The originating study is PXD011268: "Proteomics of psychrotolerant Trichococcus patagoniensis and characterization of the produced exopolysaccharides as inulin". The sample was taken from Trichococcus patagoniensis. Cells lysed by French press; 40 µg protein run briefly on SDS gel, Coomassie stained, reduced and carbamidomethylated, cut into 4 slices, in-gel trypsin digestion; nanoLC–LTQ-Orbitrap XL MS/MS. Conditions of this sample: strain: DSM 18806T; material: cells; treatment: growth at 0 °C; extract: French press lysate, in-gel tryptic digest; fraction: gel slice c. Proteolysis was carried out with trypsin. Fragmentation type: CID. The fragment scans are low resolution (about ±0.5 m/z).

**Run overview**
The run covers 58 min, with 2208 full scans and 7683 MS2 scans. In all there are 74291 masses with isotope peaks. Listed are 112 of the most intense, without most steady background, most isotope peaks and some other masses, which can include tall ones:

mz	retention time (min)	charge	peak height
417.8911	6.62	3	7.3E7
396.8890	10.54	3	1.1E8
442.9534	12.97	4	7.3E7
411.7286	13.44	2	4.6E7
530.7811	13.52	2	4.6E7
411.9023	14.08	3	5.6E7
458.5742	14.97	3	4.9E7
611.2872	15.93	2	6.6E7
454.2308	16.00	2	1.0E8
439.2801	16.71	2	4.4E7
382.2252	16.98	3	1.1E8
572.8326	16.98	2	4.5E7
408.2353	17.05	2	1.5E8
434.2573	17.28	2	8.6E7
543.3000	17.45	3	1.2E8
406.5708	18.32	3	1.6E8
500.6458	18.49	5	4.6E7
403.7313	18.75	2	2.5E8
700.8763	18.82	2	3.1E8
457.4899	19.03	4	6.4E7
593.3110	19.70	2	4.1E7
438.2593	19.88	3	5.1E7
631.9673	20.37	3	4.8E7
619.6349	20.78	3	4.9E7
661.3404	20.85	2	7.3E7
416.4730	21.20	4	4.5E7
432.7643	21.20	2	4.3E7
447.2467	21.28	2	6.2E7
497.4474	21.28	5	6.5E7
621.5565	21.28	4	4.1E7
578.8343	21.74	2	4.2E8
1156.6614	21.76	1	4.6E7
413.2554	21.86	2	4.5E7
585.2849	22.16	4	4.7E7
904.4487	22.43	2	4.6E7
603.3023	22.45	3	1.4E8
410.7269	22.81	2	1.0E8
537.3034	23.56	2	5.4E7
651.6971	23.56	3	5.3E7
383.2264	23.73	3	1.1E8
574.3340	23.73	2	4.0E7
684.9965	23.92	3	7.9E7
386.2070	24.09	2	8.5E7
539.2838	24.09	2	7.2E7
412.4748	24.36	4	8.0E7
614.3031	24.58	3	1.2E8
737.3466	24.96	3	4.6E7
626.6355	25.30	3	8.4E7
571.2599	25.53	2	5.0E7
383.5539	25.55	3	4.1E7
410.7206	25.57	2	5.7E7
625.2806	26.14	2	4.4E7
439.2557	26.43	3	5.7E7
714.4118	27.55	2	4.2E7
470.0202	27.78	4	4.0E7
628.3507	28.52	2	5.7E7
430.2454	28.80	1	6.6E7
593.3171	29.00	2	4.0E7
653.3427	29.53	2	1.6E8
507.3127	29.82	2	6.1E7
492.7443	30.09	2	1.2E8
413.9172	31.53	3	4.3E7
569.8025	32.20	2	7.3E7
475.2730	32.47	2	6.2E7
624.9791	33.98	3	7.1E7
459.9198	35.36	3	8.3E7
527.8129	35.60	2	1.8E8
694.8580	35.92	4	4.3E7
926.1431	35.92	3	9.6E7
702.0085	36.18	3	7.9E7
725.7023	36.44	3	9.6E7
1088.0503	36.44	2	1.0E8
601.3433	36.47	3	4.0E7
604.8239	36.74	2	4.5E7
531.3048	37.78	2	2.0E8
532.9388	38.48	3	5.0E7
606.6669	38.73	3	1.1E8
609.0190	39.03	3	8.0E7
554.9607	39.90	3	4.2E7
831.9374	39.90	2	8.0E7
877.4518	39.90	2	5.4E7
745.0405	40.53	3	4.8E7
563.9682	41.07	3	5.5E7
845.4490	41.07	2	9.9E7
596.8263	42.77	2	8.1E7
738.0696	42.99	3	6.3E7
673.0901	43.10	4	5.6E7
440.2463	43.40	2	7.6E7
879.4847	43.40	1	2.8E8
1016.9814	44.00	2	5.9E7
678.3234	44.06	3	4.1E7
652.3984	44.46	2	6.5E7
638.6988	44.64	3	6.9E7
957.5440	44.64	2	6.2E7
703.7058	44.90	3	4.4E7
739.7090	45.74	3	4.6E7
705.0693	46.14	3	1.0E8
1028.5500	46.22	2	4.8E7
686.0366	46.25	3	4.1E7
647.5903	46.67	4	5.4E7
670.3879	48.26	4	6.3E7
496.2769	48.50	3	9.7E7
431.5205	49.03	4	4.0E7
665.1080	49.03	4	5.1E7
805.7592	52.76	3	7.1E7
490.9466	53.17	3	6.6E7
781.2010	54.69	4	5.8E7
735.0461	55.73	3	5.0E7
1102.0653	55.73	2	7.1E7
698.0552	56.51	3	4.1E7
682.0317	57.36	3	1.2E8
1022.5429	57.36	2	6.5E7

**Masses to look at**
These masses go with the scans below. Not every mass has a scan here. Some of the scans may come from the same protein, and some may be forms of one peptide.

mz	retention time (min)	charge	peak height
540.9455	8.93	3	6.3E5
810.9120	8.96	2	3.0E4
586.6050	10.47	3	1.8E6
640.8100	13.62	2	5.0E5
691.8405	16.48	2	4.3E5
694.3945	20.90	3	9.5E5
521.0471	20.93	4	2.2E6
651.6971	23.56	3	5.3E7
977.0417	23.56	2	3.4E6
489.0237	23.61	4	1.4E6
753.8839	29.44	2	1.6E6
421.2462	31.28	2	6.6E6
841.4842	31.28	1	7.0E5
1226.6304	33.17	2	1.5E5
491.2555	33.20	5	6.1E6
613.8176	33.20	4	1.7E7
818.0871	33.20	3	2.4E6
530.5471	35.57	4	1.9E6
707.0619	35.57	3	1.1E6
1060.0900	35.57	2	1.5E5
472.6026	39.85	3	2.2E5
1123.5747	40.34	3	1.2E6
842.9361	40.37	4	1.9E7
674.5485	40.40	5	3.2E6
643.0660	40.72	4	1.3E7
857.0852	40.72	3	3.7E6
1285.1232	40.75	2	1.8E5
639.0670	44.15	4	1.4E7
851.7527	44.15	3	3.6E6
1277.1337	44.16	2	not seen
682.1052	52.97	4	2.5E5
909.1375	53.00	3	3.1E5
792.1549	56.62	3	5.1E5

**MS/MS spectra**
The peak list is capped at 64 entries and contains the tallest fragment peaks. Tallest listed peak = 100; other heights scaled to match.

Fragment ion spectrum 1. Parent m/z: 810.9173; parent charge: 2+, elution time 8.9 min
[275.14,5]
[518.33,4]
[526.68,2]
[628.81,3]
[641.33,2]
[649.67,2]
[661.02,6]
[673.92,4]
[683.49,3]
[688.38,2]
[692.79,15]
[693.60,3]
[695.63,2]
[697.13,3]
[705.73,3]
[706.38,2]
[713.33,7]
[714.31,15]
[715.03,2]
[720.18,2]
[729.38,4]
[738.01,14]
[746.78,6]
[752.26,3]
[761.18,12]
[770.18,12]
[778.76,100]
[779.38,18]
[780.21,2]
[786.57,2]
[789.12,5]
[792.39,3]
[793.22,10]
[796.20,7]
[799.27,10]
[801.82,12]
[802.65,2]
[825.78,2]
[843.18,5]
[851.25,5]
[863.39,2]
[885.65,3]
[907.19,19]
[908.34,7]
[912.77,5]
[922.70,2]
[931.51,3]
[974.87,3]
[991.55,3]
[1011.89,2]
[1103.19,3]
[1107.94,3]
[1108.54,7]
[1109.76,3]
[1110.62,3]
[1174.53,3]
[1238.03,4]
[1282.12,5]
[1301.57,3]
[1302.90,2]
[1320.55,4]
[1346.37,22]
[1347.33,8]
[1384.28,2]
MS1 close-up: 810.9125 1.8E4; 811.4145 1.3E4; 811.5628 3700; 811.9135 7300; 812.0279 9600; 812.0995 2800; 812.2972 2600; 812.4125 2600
Fragment matches: 275.14 (y2), 518.33 (y5), 714.31 (y7), 851.25 (y8), 1108.54 (y11), 692.79 (y13^2), 761.18 (y14^2), 713.33 (b6), 770.18 (b7), 907.19 (b8), 1103.19 (b10), 1174.53 (b11), 1346.37 (b13), 738.01 (b14^2), 801.82 (precursor-H2O^2), 1347.33 (b13 iso1)
Peptide call: VHM[Oxidation]ESLGHPVAGDKK (prob. 99%)
Source protein: Pseudouridine synthase (C8U37_12715, A0A2T5I9Y5)

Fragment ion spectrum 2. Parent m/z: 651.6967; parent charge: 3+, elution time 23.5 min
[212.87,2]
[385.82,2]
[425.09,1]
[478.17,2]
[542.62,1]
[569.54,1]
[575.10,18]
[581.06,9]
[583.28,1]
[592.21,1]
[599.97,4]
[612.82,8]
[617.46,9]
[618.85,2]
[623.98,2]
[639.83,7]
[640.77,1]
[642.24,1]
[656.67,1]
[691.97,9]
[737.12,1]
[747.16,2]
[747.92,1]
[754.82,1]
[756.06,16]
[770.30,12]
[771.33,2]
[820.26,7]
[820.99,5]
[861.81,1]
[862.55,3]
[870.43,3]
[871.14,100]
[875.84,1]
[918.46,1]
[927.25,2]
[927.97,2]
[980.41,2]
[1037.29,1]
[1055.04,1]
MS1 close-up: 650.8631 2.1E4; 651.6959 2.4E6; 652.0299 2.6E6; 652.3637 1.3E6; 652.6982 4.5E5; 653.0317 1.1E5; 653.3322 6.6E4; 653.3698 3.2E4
Fragment matches: 770.30 (y7), 599.97 (y11^2), 691.97 (y13^2), 756.06 (y14^2), 820.26 (y15^2), 871.14 (y16^2), 581.06 (y16^3), 575.10 (y16-H2O^3), 771.33 (y7 iso1)
Peptide call: VLTEQALNEGKPANIVEK (prob. 99%)
Source protein: Elongation factor Ts (tsf, A0A2T5IK99)

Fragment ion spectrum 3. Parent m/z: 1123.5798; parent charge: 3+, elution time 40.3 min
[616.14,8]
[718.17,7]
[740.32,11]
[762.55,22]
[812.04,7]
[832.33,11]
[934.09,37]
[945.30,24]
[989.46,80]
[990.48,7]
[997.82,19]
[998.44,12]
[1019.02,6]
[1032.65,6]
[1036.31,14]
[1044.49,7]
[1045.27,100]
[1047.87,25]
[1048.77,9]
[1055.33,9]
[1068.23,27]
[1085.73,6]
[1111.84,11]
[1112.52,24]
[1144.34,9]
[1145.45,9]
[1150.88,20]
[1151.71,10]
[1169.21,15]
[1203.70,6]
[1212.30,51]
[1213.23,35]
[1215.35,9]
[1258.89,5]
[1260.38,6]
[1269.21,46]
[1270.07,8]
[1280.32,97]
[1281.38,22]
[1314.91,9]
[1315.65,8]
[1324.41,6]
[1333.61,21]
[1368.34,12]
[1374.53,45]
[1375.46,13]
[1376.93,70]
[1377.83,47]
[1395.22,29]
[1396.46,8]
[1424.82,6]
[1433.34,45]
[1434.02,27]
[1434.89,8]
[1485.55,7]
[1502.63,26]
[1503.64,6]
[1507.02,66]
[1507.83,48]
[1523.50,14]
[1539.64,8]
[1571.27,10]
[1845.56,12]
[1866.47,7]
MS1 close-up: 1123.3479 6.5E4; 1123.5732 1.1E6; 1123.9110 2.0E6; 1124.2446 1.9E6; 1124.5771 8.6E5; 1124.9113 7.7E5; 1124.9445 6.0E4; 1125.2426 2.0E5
Fragment matches: 740.32 (y7), 1068.23 (y10), 1280.32 (y12), 1395.22 (y13), 1523.50 (y14), 812.04 (y15^2), 1866.47 (y17), 934.09 (y17^2), 997.82 (y18^2), 1055.33 (y19^2), 1112.52 (y20^2), 1169.21 (y21^2), 1212.30 (y22^2), 1269.21 (y23^2), 1333.61 (y24^2), 1376.93 (y25^2), 1433.34 (y26^2), 1507.02 (y27^2), 1571.27 (y28^2), 1047.87 (y28^3), 1085.73 (y29^3), 616.14 (b5), 832.33 (b7), 945.30 (b8), 1374.53 (b12), 1502.63 (b13), 1845.56 (b16), 1045.27 (b18^2), 1150.88 (b20^2), 1215.35 (b21^2), 1314.91 (b23^2), 1539.64 (b27^2), 1324.41 (y24-H2O^2), 1485.55 (b13-NH3), 1036.31 (b18-NH3^2 or b18-H2O^2), 1281.38 (y12 iso1), 1375.46 (b12 iso1), 1503.64 (b13 iso1)
Peptide call: LNKFLSEISLNDQPFVKDPDQTVSQYAGSK (prob. 99%)
Source protein: Elongation factor Ts (tsf, A0A2T5IK99)

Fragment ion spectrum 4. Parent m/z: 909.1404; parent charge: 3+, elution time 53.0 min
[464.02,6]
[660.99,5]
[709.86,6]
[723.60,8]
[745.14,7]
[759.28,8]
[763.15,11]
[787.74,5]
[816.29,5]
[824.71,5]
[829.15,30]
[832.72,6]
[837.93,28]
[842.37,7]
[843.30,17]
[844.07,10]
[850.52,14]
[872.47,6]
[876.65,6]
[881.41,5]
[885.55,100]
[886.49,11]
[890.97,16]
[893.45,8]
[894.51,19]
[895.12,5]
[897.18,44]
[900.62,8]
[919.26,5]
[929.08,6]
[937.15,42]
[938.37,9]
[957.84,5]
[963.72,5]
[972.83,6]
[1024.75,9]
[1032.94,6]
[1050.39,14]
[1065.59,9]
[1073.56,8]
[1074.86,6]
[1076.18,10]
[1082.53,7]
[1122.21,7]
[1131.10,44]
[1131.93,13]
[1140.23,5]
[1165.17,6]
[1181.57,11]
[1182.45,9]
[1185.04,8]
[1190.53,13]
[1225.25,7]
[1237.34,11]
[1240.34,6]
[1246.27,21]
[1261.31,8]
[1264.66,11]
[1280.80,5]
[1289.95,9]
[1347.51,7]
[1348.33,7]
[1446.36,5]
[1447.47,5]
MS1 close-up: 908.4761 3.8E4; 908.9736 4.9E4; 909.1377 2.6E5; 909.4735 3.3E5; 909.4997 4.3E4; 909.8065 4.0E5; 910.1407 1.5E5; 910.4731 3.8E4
Fragment matches: 464.02 (y4), 763.15 (y6), 850.52 (y7), 937.15 (y8), 1050.39 (y9), 1032.94 (y19^2), 1082.53 (y20^2), 1225.25 (y23^2), 759.28 (b14^2), 787.74 (b15^2), 1074.86 (b20^2), 1131.10 (b21^2), 1246.27 (b23^2), 1289.95 (b24^2), 745.14 (y6-H2O), 919.26 (y8-H2O), 1190.53 (y11-H2O), 1073.56 (y20-H2O^2), 829.15 (b8-H2O or b16-H2O^2)
Peptide call: IYTALVEGEIKNDAGTISSWLTESK (prob. 99%)
Source protein: Pseudouridine synthase (C8U37_12715, A0A2T5I9Y5)

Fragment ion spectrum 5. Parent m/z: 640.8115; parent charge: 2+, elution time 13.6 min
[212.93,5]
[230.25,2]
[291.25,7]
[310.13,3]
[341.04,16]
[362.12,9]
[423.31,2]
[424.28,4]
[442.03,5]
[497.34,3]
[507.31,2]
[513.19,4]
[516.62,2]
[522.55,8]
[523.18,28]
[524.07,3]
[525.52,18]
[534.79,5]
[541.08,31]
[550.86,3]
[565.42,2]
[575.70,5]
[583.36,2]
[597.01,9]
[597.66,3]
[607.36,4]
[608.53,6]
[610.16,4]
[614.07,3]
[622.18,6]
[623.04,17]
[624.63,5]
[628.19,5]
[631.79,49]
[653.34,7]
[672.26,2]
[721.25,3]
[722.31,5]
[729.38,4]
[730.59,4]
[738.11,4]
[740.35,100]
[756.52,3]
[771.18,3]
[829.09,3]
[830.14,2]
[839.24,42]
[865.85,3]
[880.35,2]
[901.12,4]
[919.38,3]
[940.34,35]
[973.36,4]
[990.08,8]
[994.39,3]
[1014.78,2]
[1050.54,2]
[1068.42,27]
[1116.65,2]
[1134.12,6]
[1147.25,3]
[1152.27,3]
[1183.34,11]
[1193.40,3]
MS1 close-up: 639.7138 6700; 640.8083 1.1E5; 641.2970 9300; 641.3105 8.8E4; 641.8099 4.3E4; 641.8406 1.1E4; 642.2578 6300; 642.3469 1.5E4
Fragment matches: 291.25 (y3), 362.12 (y4), 653.34 (y6), 740.35 (y7), 839.24 (y8), 940.34 (y9), 1068.42 (y10), 1183.34 (y11), 212.93 (b2), 341.04 (b3), 442.03 (b4), 541.08 (b5), 628.19 (b6), 919.38 (b8), 722.31 (y7-H2O), 1050.54 (y10-H2O), 523.18 (b5-H2O), 610.16 (b6-H2O), 738.11 (b7-H2O), 973.36 (b9-NH3), 513.19 (a5), 525.52 (y10-H2O^2 or y5), 631.79 (precursor-H2O^2)
Peptide call: PDQTVSQYAGSK (prob. 99%)
Source protein: Elongation factor Ts (tsf, A0A2T5IK99)

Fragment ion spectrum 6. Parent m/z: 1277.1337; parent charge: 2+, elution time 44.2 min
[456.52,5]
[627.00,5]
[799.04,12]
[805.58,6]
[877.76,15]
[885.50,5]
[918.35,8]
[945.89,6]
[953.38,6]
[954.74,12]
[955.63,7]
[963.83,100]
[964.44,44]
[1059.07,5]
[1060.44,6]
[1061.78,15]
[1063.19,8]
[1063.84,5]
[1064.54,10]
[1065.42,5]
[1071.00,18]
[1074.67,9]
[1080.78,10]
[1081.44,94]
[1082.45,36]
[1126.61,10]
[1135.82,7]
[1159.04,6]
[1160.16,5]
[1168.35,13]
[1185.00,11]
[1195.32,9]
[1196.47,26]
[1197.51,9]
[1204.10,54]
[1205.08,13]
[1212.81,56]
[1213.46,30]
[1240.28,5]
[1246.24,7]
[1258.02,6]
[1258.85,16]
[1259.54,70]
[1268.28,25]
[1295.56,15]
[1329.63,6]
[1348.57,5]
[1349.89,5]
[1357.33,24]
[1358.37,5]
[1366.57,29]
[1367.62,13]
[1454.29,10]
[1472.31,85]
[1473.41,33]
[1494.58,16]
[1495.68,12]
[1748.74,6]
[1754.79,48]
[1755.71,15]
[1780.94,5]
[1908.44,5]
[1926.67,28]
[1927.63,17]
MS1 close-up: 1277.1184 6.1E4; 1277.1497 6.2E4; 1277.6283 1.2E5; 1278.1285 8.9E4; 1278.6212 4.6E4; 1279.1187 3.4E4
Fragment matches: 918.35 (y8), 1081.44 (y9), 1196.47 (y10), 1295.56 (y11), 1366.57 (y12), 1494.58 (y13), 1754.79 (y15), 877.76 (y15^2), 1926.67 (y17), 963.83 (y17^2), 1071.00 (y19^2), 1135.82 (y20^2), 1185.00 (y21^2), 627.00 (b6), 799.04 (b8), 1357.33 (b13), 1472.31 (b14), 1748.74 (b16), 1074.67 (b19^2), 1204.10 (b22^2), 1064.54 (y9-NH3), 1348.57 (y12-H2O), 1126.61 (y20-H2O^2), 1329.63 (a13), 1268.28 (precursor-H2O^2), 1065.42 (y9-NH3 iso1), 1082.45 (y9 iso1), 1197.51 (y10 iso1), 1358.37 (b13 iso1), 1367.62 (y12 iso1), 1473.41 (b14 iso1), 1495.68 (y13 iso1), 1755.71 (y15 iso1), 1927.63 (y17 iso1)
Peptide call: ALVEVDGDMEKAVDYLRENGMAK (prob. 99%)
Source protein: Elongation factor Ts (tsf, A0A2T5IK99)

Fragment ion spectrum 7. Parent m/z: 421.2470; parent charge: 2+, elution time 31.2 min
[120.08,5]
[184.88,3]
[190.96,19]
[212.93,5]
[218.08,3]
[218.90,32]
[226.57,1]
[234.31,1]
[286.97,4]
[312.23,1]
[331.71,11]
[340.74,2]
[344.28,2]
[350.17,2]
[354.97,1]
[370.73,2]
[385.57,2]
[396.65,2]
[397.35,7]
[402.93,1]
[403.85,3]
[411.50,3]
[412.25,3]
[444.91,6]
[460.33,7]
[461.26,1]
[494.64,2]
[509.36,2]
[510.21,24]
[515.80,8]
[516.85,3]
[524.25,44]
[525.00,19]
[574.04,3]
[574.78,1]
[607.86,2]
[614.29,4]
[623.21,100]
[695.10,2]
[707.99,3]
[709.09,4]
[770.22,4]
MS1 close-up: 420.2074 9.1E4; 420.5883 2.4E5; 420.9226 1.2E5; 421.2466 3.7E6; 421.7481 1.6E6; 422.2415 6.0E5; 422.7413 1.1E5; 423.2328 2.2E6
Fragment matches: 510.21 (y4), 623.21 (y5), 770.22 (y6), 218.90 (b2), 331.71 (b3), 444.91 (b4), 190.96 (a2), 412.25 (precursor-H2O^2), 120.08 (Imm-F)
Peptide call: AFLLYSK (prob. 99%)
Source protein: Pseudouridine synthase (C8U37_12715, A0A2T5I9Y5)

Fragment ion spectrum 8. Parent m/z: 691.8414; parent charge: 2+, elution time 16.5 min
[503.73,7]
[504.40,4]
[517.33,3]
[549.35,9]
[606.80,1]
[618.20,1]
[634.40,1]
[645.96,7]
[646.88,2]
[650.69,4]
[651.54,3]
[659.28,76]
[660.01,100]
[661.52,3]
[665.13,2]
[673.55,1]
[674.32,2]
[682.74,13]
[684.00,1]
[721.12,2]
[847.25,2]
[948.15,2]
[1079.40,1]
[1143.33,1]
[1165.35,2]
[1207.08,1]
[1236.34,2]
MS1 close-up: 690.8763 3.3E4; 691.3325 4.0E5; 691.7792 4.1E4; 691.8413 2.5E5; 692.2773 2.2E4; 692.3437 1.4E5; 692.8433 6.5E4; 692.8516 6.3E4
Fragment matches: 549.35 (y9^2), 682.74 (precursor-H2O^2)
Peptide call: AVDYLRENGM[Oxidation]AK (prob. 90%)
Source protein: Elongation factor Ts (tsf, A0A2T5IK99)

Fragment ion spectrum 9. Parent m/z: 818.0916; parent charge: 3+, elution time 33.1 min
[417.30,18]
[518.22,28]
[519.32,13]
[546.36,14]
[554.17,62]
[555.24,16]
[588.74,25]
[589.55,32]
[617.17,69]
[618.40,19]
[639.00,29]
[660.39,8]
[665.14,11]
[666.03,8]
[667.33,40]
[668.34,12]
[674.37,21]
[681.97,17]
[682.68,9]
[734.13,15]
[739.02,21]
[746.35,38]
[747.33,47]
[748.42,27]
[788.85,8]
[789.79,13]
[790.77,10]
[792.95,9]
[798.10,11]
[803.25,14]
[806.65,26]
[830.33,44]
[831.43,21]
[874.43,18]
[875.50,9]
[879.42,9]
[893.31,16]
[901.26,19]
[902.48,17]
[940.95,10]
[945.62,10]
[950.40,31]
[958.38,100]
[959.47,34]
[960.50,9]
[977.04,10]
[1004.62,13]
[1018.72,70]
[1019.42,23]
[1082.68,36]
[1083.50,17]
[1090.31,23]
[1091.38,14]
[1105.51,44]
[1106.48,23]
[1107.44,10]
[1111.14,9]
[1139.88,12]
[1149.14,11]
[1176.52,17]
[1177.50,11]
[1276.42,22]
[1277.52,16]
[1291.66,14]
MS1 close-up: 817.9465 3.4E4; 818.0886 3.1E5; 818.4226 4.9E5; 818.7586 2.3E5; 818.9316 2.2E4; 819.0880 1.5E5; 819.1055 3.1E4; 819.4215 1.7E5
Fragment matches: 554.17 (y5), 667.33 (y6), 830.33 (y7), 901.26 (y8), 958.38 (y9), 1105.51 (y10), 1176.52 (y11), 588.74 (y11^2), 1291.66 (y12), 681.97 (y13^2), 789.79 (y15^2), 518.22 (b4), 617.17 (b5), 746.35 (b6), 874.43 (b7), 639.00 (b11^2), 674.37 (b12^2), 893.31 (b16^2), 950.40 (b17^2), 1018.72 (b18^2), 1082.68 (b19^2), 1111.14 (b20^2), 940.95 (b17-H2O^2), 555.24 (y5 iso1), 668.34 (y6 iso1), 831.43 (y7 iso1), 875.50 (b7 iso1), 959.47 (y9 iso1), 1106.48 (y10 iso1), 1177.50 (y11 iso1)
Peptide call: RFTIVEKTDADAFGAYLHQGGR (prob. 99%)
Source protein: Elongation factor Ts (tsf, A0A2T5IK99)

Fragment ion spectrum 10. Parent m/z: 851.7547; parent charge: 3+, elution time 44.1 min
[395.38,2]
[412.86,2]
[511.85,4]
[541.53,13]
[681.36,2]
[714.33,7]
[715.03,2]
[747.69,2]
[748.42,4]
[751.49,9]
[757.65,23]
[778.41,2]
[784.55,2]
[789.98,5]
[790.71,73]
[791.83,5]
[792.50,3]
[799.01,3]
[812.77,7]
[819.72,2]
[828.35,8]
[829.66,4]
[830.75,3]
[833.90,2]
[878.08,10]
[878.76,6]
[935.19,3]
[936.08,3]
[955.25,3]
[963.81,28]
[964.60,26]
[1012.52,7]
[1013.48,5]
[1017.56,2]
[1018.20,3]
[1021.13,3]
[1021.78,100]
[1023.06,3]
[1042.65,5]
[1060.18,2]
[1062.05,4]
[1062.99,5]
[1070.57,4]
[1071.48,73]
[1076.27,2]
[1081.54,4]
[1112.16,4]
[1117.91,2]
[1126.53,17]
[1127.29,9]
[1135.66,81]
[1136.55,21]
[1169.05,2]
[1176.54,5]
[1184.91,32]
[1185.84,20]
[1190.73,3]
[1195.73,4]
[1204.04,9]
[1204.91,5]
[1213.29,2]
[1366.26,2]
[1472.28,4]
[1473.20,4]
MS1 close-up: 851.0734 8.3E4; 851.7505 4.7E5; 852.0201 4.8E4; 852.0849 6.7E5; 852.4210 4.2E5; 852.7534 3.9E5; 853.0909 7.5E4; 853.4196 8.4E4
The same neutral mass as scan 6, at another charge and at about the same time. Shared peaks include that scan's b22^2, y9, y15^2, y17^2, y19^2, y20^2 and y21^2.
Fragment matches: 1081.54 (y9), 541.53 (y9^2), 878.08 (y15^2), 963.81 (y17^2), 1021.78 (y18^2), 1071.48 (y19^2), 1135.66 (y20^2), 757.65 (y20^3), 1184.91 (y21^2), 790.71 (y21^3), 828.35 (y22^3), 1204.04 (b22^2), 1126.53 (y20-H2O^2), 751.49 (y20-H2O^3)
Peptide call: ALVEVDGDMEKAVDYLRENGMAK (prob. 99%)
Source protein: Elongation factor Ts (tsf, A0A2T5IK99)

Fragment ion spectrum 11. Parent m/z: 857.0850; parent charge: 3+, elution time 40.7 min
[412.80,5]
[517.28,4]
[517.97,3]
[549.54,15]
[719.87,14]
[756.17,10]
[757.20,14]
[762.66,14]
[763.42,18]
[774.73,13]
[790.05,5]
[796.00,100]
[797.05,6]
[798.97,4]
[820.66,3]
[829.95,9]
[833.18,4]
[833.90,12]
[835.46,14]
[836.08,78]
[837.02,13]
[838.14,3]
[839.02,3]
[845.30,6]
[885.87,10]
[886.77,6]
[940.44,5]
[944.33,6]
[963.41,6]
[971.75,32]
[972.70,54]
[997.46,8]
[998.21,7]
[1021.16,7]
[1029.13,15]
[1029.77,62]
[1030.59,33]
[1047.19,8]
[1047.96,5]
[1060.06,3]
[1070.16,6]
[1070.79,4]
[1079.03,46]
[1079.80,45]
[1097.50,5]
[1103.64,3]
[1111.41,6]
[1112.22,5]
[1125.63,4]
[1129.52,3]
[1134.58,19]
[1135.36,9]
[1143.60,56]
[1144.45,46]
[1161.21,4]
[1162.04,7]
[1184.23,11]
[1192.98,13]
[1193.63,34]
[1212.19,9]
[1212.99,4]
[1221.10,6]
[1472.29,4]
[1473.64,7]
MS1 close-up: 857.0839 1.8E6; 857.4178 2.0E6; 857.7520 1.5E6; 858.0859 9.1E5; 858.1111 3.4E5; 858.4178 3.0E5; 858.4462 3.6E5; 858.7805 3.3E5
Against scan 6, the neutral mass is about 15.98 Da heavier. Shifted by that mass, divided by the ion's charge: scan 6's b22^2 to 1212.19, y9 to 1097.50, y15^2 to 885.87, y17^2 to 971.75, y19^2 to 1079.03.
Fragment matches: 1097.50 (y9), 549.54 (y9^2), 756.17 (y13^2), 820.66 (y14^2), 885.87 (y15^2), 971.75 (y17^2), 1029.77 (y18^2), 1079.03 (y19^2), 719.87 (y19^3), 1143.60 (y20^2), 762.66 (y20^3), 1192.98 (y21^2), 796.00 (y21^3), 1212.19 (b22^2), 1134.58 (y20-H2O^2), 1184.23 (y21-H2O^2)
Peptide call: ALVEVDGDMEKAVDYLRENGM[Oxidation]AK (prob. 90%)
Source protein: Elongation factor Ts (tsf, A0A2T5IK99)

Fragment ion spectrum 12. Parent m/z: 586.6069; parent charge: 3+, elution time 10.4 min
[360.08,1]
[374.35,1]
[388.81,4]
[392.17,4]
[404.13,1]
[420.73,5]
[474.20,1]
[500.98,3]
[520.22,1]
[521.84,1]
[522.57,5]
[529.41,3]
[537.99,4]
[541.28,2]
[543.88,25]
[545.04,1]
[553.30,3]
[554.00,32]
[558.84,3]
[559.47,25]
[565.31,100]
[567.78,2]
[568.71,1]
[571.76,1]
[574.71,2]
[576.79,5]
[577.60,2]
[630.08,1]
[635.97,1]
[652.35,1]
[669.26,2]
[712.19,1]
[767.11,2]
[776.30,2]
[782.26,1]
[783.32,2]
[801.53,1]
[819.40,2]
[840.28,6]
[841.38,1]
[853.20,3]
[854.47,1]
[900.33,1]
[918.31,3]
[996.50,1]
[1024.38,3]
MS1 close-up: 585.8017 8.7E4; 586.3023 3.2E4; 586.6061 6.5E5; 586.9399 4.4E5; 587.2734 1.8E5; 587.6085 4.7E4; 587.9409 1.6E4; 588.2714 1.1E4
Fragment matches: 392.17 (y6^2), 840.28 (y7), 420.73 (y7^2), 543.88 (y14^3), 819.40 (b7), 918.31 (b8), 554.00 (b10^2), 841.38 (y7 iso1)
Peptide call: ELRDM[Oxidation]TGVGMM[Dioxidation]DAKR (prob. 35%)
Source protein: Elongation factor Ts (tsf, A0A2T5IK99), if the peptide is right

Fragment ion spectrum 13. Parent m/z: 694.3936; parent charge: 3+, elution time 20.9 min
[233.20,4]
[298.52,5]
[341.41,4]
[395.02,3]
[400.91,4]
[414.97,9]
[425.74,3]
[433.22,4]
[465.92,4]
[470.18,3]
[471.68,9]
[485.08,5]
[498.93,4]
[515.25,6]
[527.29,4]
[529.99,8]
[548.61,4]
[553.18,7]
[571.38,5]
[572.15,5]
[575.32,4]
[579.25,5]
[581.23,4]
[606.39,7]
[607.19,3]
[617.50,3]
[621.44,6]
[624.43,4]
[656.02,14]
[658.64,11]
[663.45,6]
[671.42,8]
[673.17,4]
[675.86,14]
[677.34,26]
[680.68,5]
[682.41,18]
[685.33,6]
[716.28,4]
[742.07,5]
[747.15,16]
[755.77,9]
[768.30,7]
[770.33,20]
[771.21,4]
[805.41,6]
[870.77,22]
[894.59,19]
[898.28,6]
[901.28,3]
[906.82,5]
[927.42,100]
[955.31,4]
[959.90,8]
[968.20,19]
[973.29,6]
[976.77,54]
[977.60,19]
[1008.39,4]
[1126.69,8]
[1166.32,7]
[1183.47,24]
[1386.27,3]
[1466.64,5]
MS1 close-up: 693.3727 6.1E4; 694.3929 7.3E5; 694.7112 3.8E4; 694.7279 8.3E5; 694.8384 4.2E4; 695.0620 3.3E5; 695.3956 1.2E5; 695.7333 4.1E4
Fragment matches: 673.17 (y6), 755.77 (y14^2), 870.77 (y16^2), 927.42 (y17^2), 976.77 (y18^2), 571.38 (b5), 1126.69 (b10), 1183.47 (b11), 553.18 (b5-H2O), 682.41 (b6-NH3), 894.59 (b17-H2O^2), 671.42 (a6), 747.15 (y14-H2O^2 or y14-NH3^2), 770.33 (y7 or b7), 968.20 (b18^2 or y18-H2O^2)
Peptide call: KVLTEQALNEGKPANIVEK (prob. 99%)
Source protein: Elongation factor Ts (tsf, A0A2T5IK99)

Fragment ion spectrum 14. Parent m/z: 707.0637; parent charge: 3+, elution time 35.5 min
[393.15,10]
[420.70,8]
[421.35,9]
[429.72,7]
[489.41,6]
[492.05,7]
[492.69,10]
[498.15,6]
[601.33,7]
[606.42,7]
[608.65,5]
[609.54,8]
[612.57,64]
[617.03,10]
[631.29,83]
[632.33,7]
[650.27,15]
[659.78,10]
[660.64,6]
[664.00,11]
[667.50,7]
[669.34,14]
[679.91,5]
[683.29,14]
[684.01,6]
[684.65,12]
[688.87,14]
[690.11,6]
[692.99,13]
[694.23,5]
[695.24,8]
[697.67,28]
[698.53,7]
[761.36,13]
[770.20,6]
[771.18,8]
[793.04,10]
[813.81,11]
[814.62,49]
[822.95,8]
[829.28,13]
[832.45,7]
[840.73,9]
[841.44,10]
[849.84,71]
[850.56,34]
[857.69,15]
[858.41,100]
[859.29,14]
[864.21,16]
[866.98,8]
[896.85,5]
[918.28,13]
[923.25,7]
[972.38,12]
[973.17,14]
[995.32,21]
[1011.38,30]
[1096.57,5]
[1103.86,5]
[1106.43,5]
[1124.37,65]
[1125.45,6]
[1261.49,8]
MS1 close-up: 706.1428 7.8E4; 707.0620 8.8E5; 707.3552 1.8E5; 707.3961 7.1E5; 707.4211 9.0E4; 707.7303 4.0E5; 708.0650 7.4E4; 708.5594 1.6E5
Fragment matches: 761.36 (y7), 858.41 (y8), 429.72 (y8^2), 995.32 (y9), 664.00 (y12^2), 771.18 (y14^2), 814.62 (y15^2), 849.84 (y16^2), 918.28 (y17^2), 612.57 (y17^3), 650.27 (y18^3), 669.34 (y19^3), 492.05 (b5), 864.21 (b9), 1011.38 (b10), 1124.37 (b11), 1261.49 (b12), 631.29 (b12^2), 679.91 (b13^2), 866.98 (b17^2), 923.25 (b18^2), 973.17 (b19^2), 1106.43 (b11-H2O), 393.15 (a4), 421.35 (b12^3 or b4), 859.29 (y8 iso1), 1125.45 (b11 iso1)
Peptide call: LGLHASTLAFIHPSTGELVR (prob. 99%)
Source protein: Pseudouridine synthase (C8U37_12715, A0A2T5I9Y5)

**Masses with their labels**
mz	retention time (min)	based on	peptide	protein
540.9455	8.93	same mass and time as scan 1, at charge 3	VHM[Oxidation]ESLGHPVAGDKK	Pseudouridine synthase (A0A2T5I9Y5)
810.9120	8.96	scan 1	VHM[Oxidation]ESLGHPVAGDKK	Pseudouridine synthase (A0A2T5I9Y5)
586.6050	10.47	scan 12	ELRDM[Oxidation]TGVGMM[Dioxidation]DAKR (only a guess)	tsf, if the peptide is right
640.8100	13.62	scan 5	PDQTVSQYAGSK	tsf
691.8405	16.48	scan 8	AVDYLRENGM[Oxidation]AK	tsf
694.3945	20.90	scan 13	KVLTEQALNEGKPANIVEK	tsf
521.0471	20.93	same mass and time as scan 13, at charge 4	KVLTEQALNEGKPANIVEK	tsf
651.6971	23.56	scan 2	VLTEQALNEGKPANIVEK	tsf
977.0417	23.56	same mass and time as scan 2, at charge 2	VLTEQALNEGKPANIVEK	tsf
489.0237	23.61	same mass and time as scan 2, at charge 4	VLTEQALNEGKPANIVEK	tsf
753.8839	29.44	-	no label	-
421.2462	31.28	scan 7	AFLLYSK	Pseudouridine synthase (A0A2T5I9Y5)
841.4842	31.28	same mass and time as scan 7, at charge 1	AFLLYSK	Pseudouridine synthase (A0A2T5I9Y5)
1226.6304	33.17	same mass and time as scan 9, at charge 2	RFTIVEKTDADAFGAYLHQGGR	tsf
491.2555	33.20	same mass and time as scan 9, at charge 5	RFTIVEKTDADAFGAYLHQGGR	tsf
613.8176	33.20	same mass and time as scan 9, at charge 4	RFTIVEKTDADAFGAYLHQGGR	tsf
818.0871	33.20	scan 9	RFTIVEKTDADAFGAYLHQGGR	tsf
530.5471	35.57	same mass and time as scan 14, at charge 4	LGLHASTLAFIHPSTGELVR	Pseudouridine synthase (A0A2T5I9Y5)
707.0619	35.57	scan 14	LGLHASTLAFIHPSTGELVR	Pseudouridine synthase (A0A2T5I9Y5)
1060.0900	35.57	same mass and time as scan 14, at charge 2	LGLHASTLAFIHPSTGELVR	Pseudouridine synthase (A0A2T5I9Y5)
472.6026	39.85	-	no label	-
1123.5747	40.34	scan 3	LNKFLSEISLNDQPFVKDPDQTVSQYAGSK	tsf
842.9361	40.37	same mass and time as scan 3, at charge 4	LNKFLSEISLNDQPFVKDPDQTVSQYAGSK	tsf
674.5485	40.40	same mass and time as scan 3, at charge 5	LNKFLSEISLNDQPFVKDPDQTVSQYAGSK	tsf
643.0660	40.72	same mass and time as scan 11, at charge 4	ALVEVDGDMEKAVDYLRENGM[Oxidation]AK	tsf
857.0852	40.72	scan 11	ALVEVDGDMEKAVDYLRENGM[Oxidation]AK	tsf
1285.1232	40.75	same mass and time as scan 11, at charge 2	ALVEVDGDMEKAVDYLRENGM[Oxidation]AK	tsf
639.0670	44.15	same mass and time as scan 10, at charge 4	ALVEVDGDMEKAVDYLRENGMAK	tsf
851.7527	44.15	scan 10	ALVEVDGDMEKAVDYLRENGMAK	tsf
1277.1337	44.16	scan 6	ALVEVDGDMEKAVDYLRENGMAK	tsf
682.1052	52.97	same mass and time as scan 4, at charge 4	IYTALVEGEIKNDAGTISSWLTESK	Pseudouridine synthase (A0A2T5I9Y5)
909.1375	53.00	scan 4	IYTALVEGEIKNDAGTISSWLTESK	Pseudouridine synthase (A0A2T5I9Y5)
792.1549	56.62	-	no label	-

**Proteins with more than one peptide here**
- Scans 1, 4, 7 and 14: 4 peptides of Pseudouridine synthase (C8U37_12715, A0A2T5I9Y5). These scans cover residues 191-215, 261-275, 286-305 and 313-319 of its 319 residues.
- Scans 2, 3, 5, 6, 8, 9, 10, 11 and 13: 7 peptides of Elongation factor Ts (tsf, A0A2T5IK99). These scans cover residues 26-48, 140-161, 207-225 and 231-260 of its 293 residues. Scan 12 may belong here too.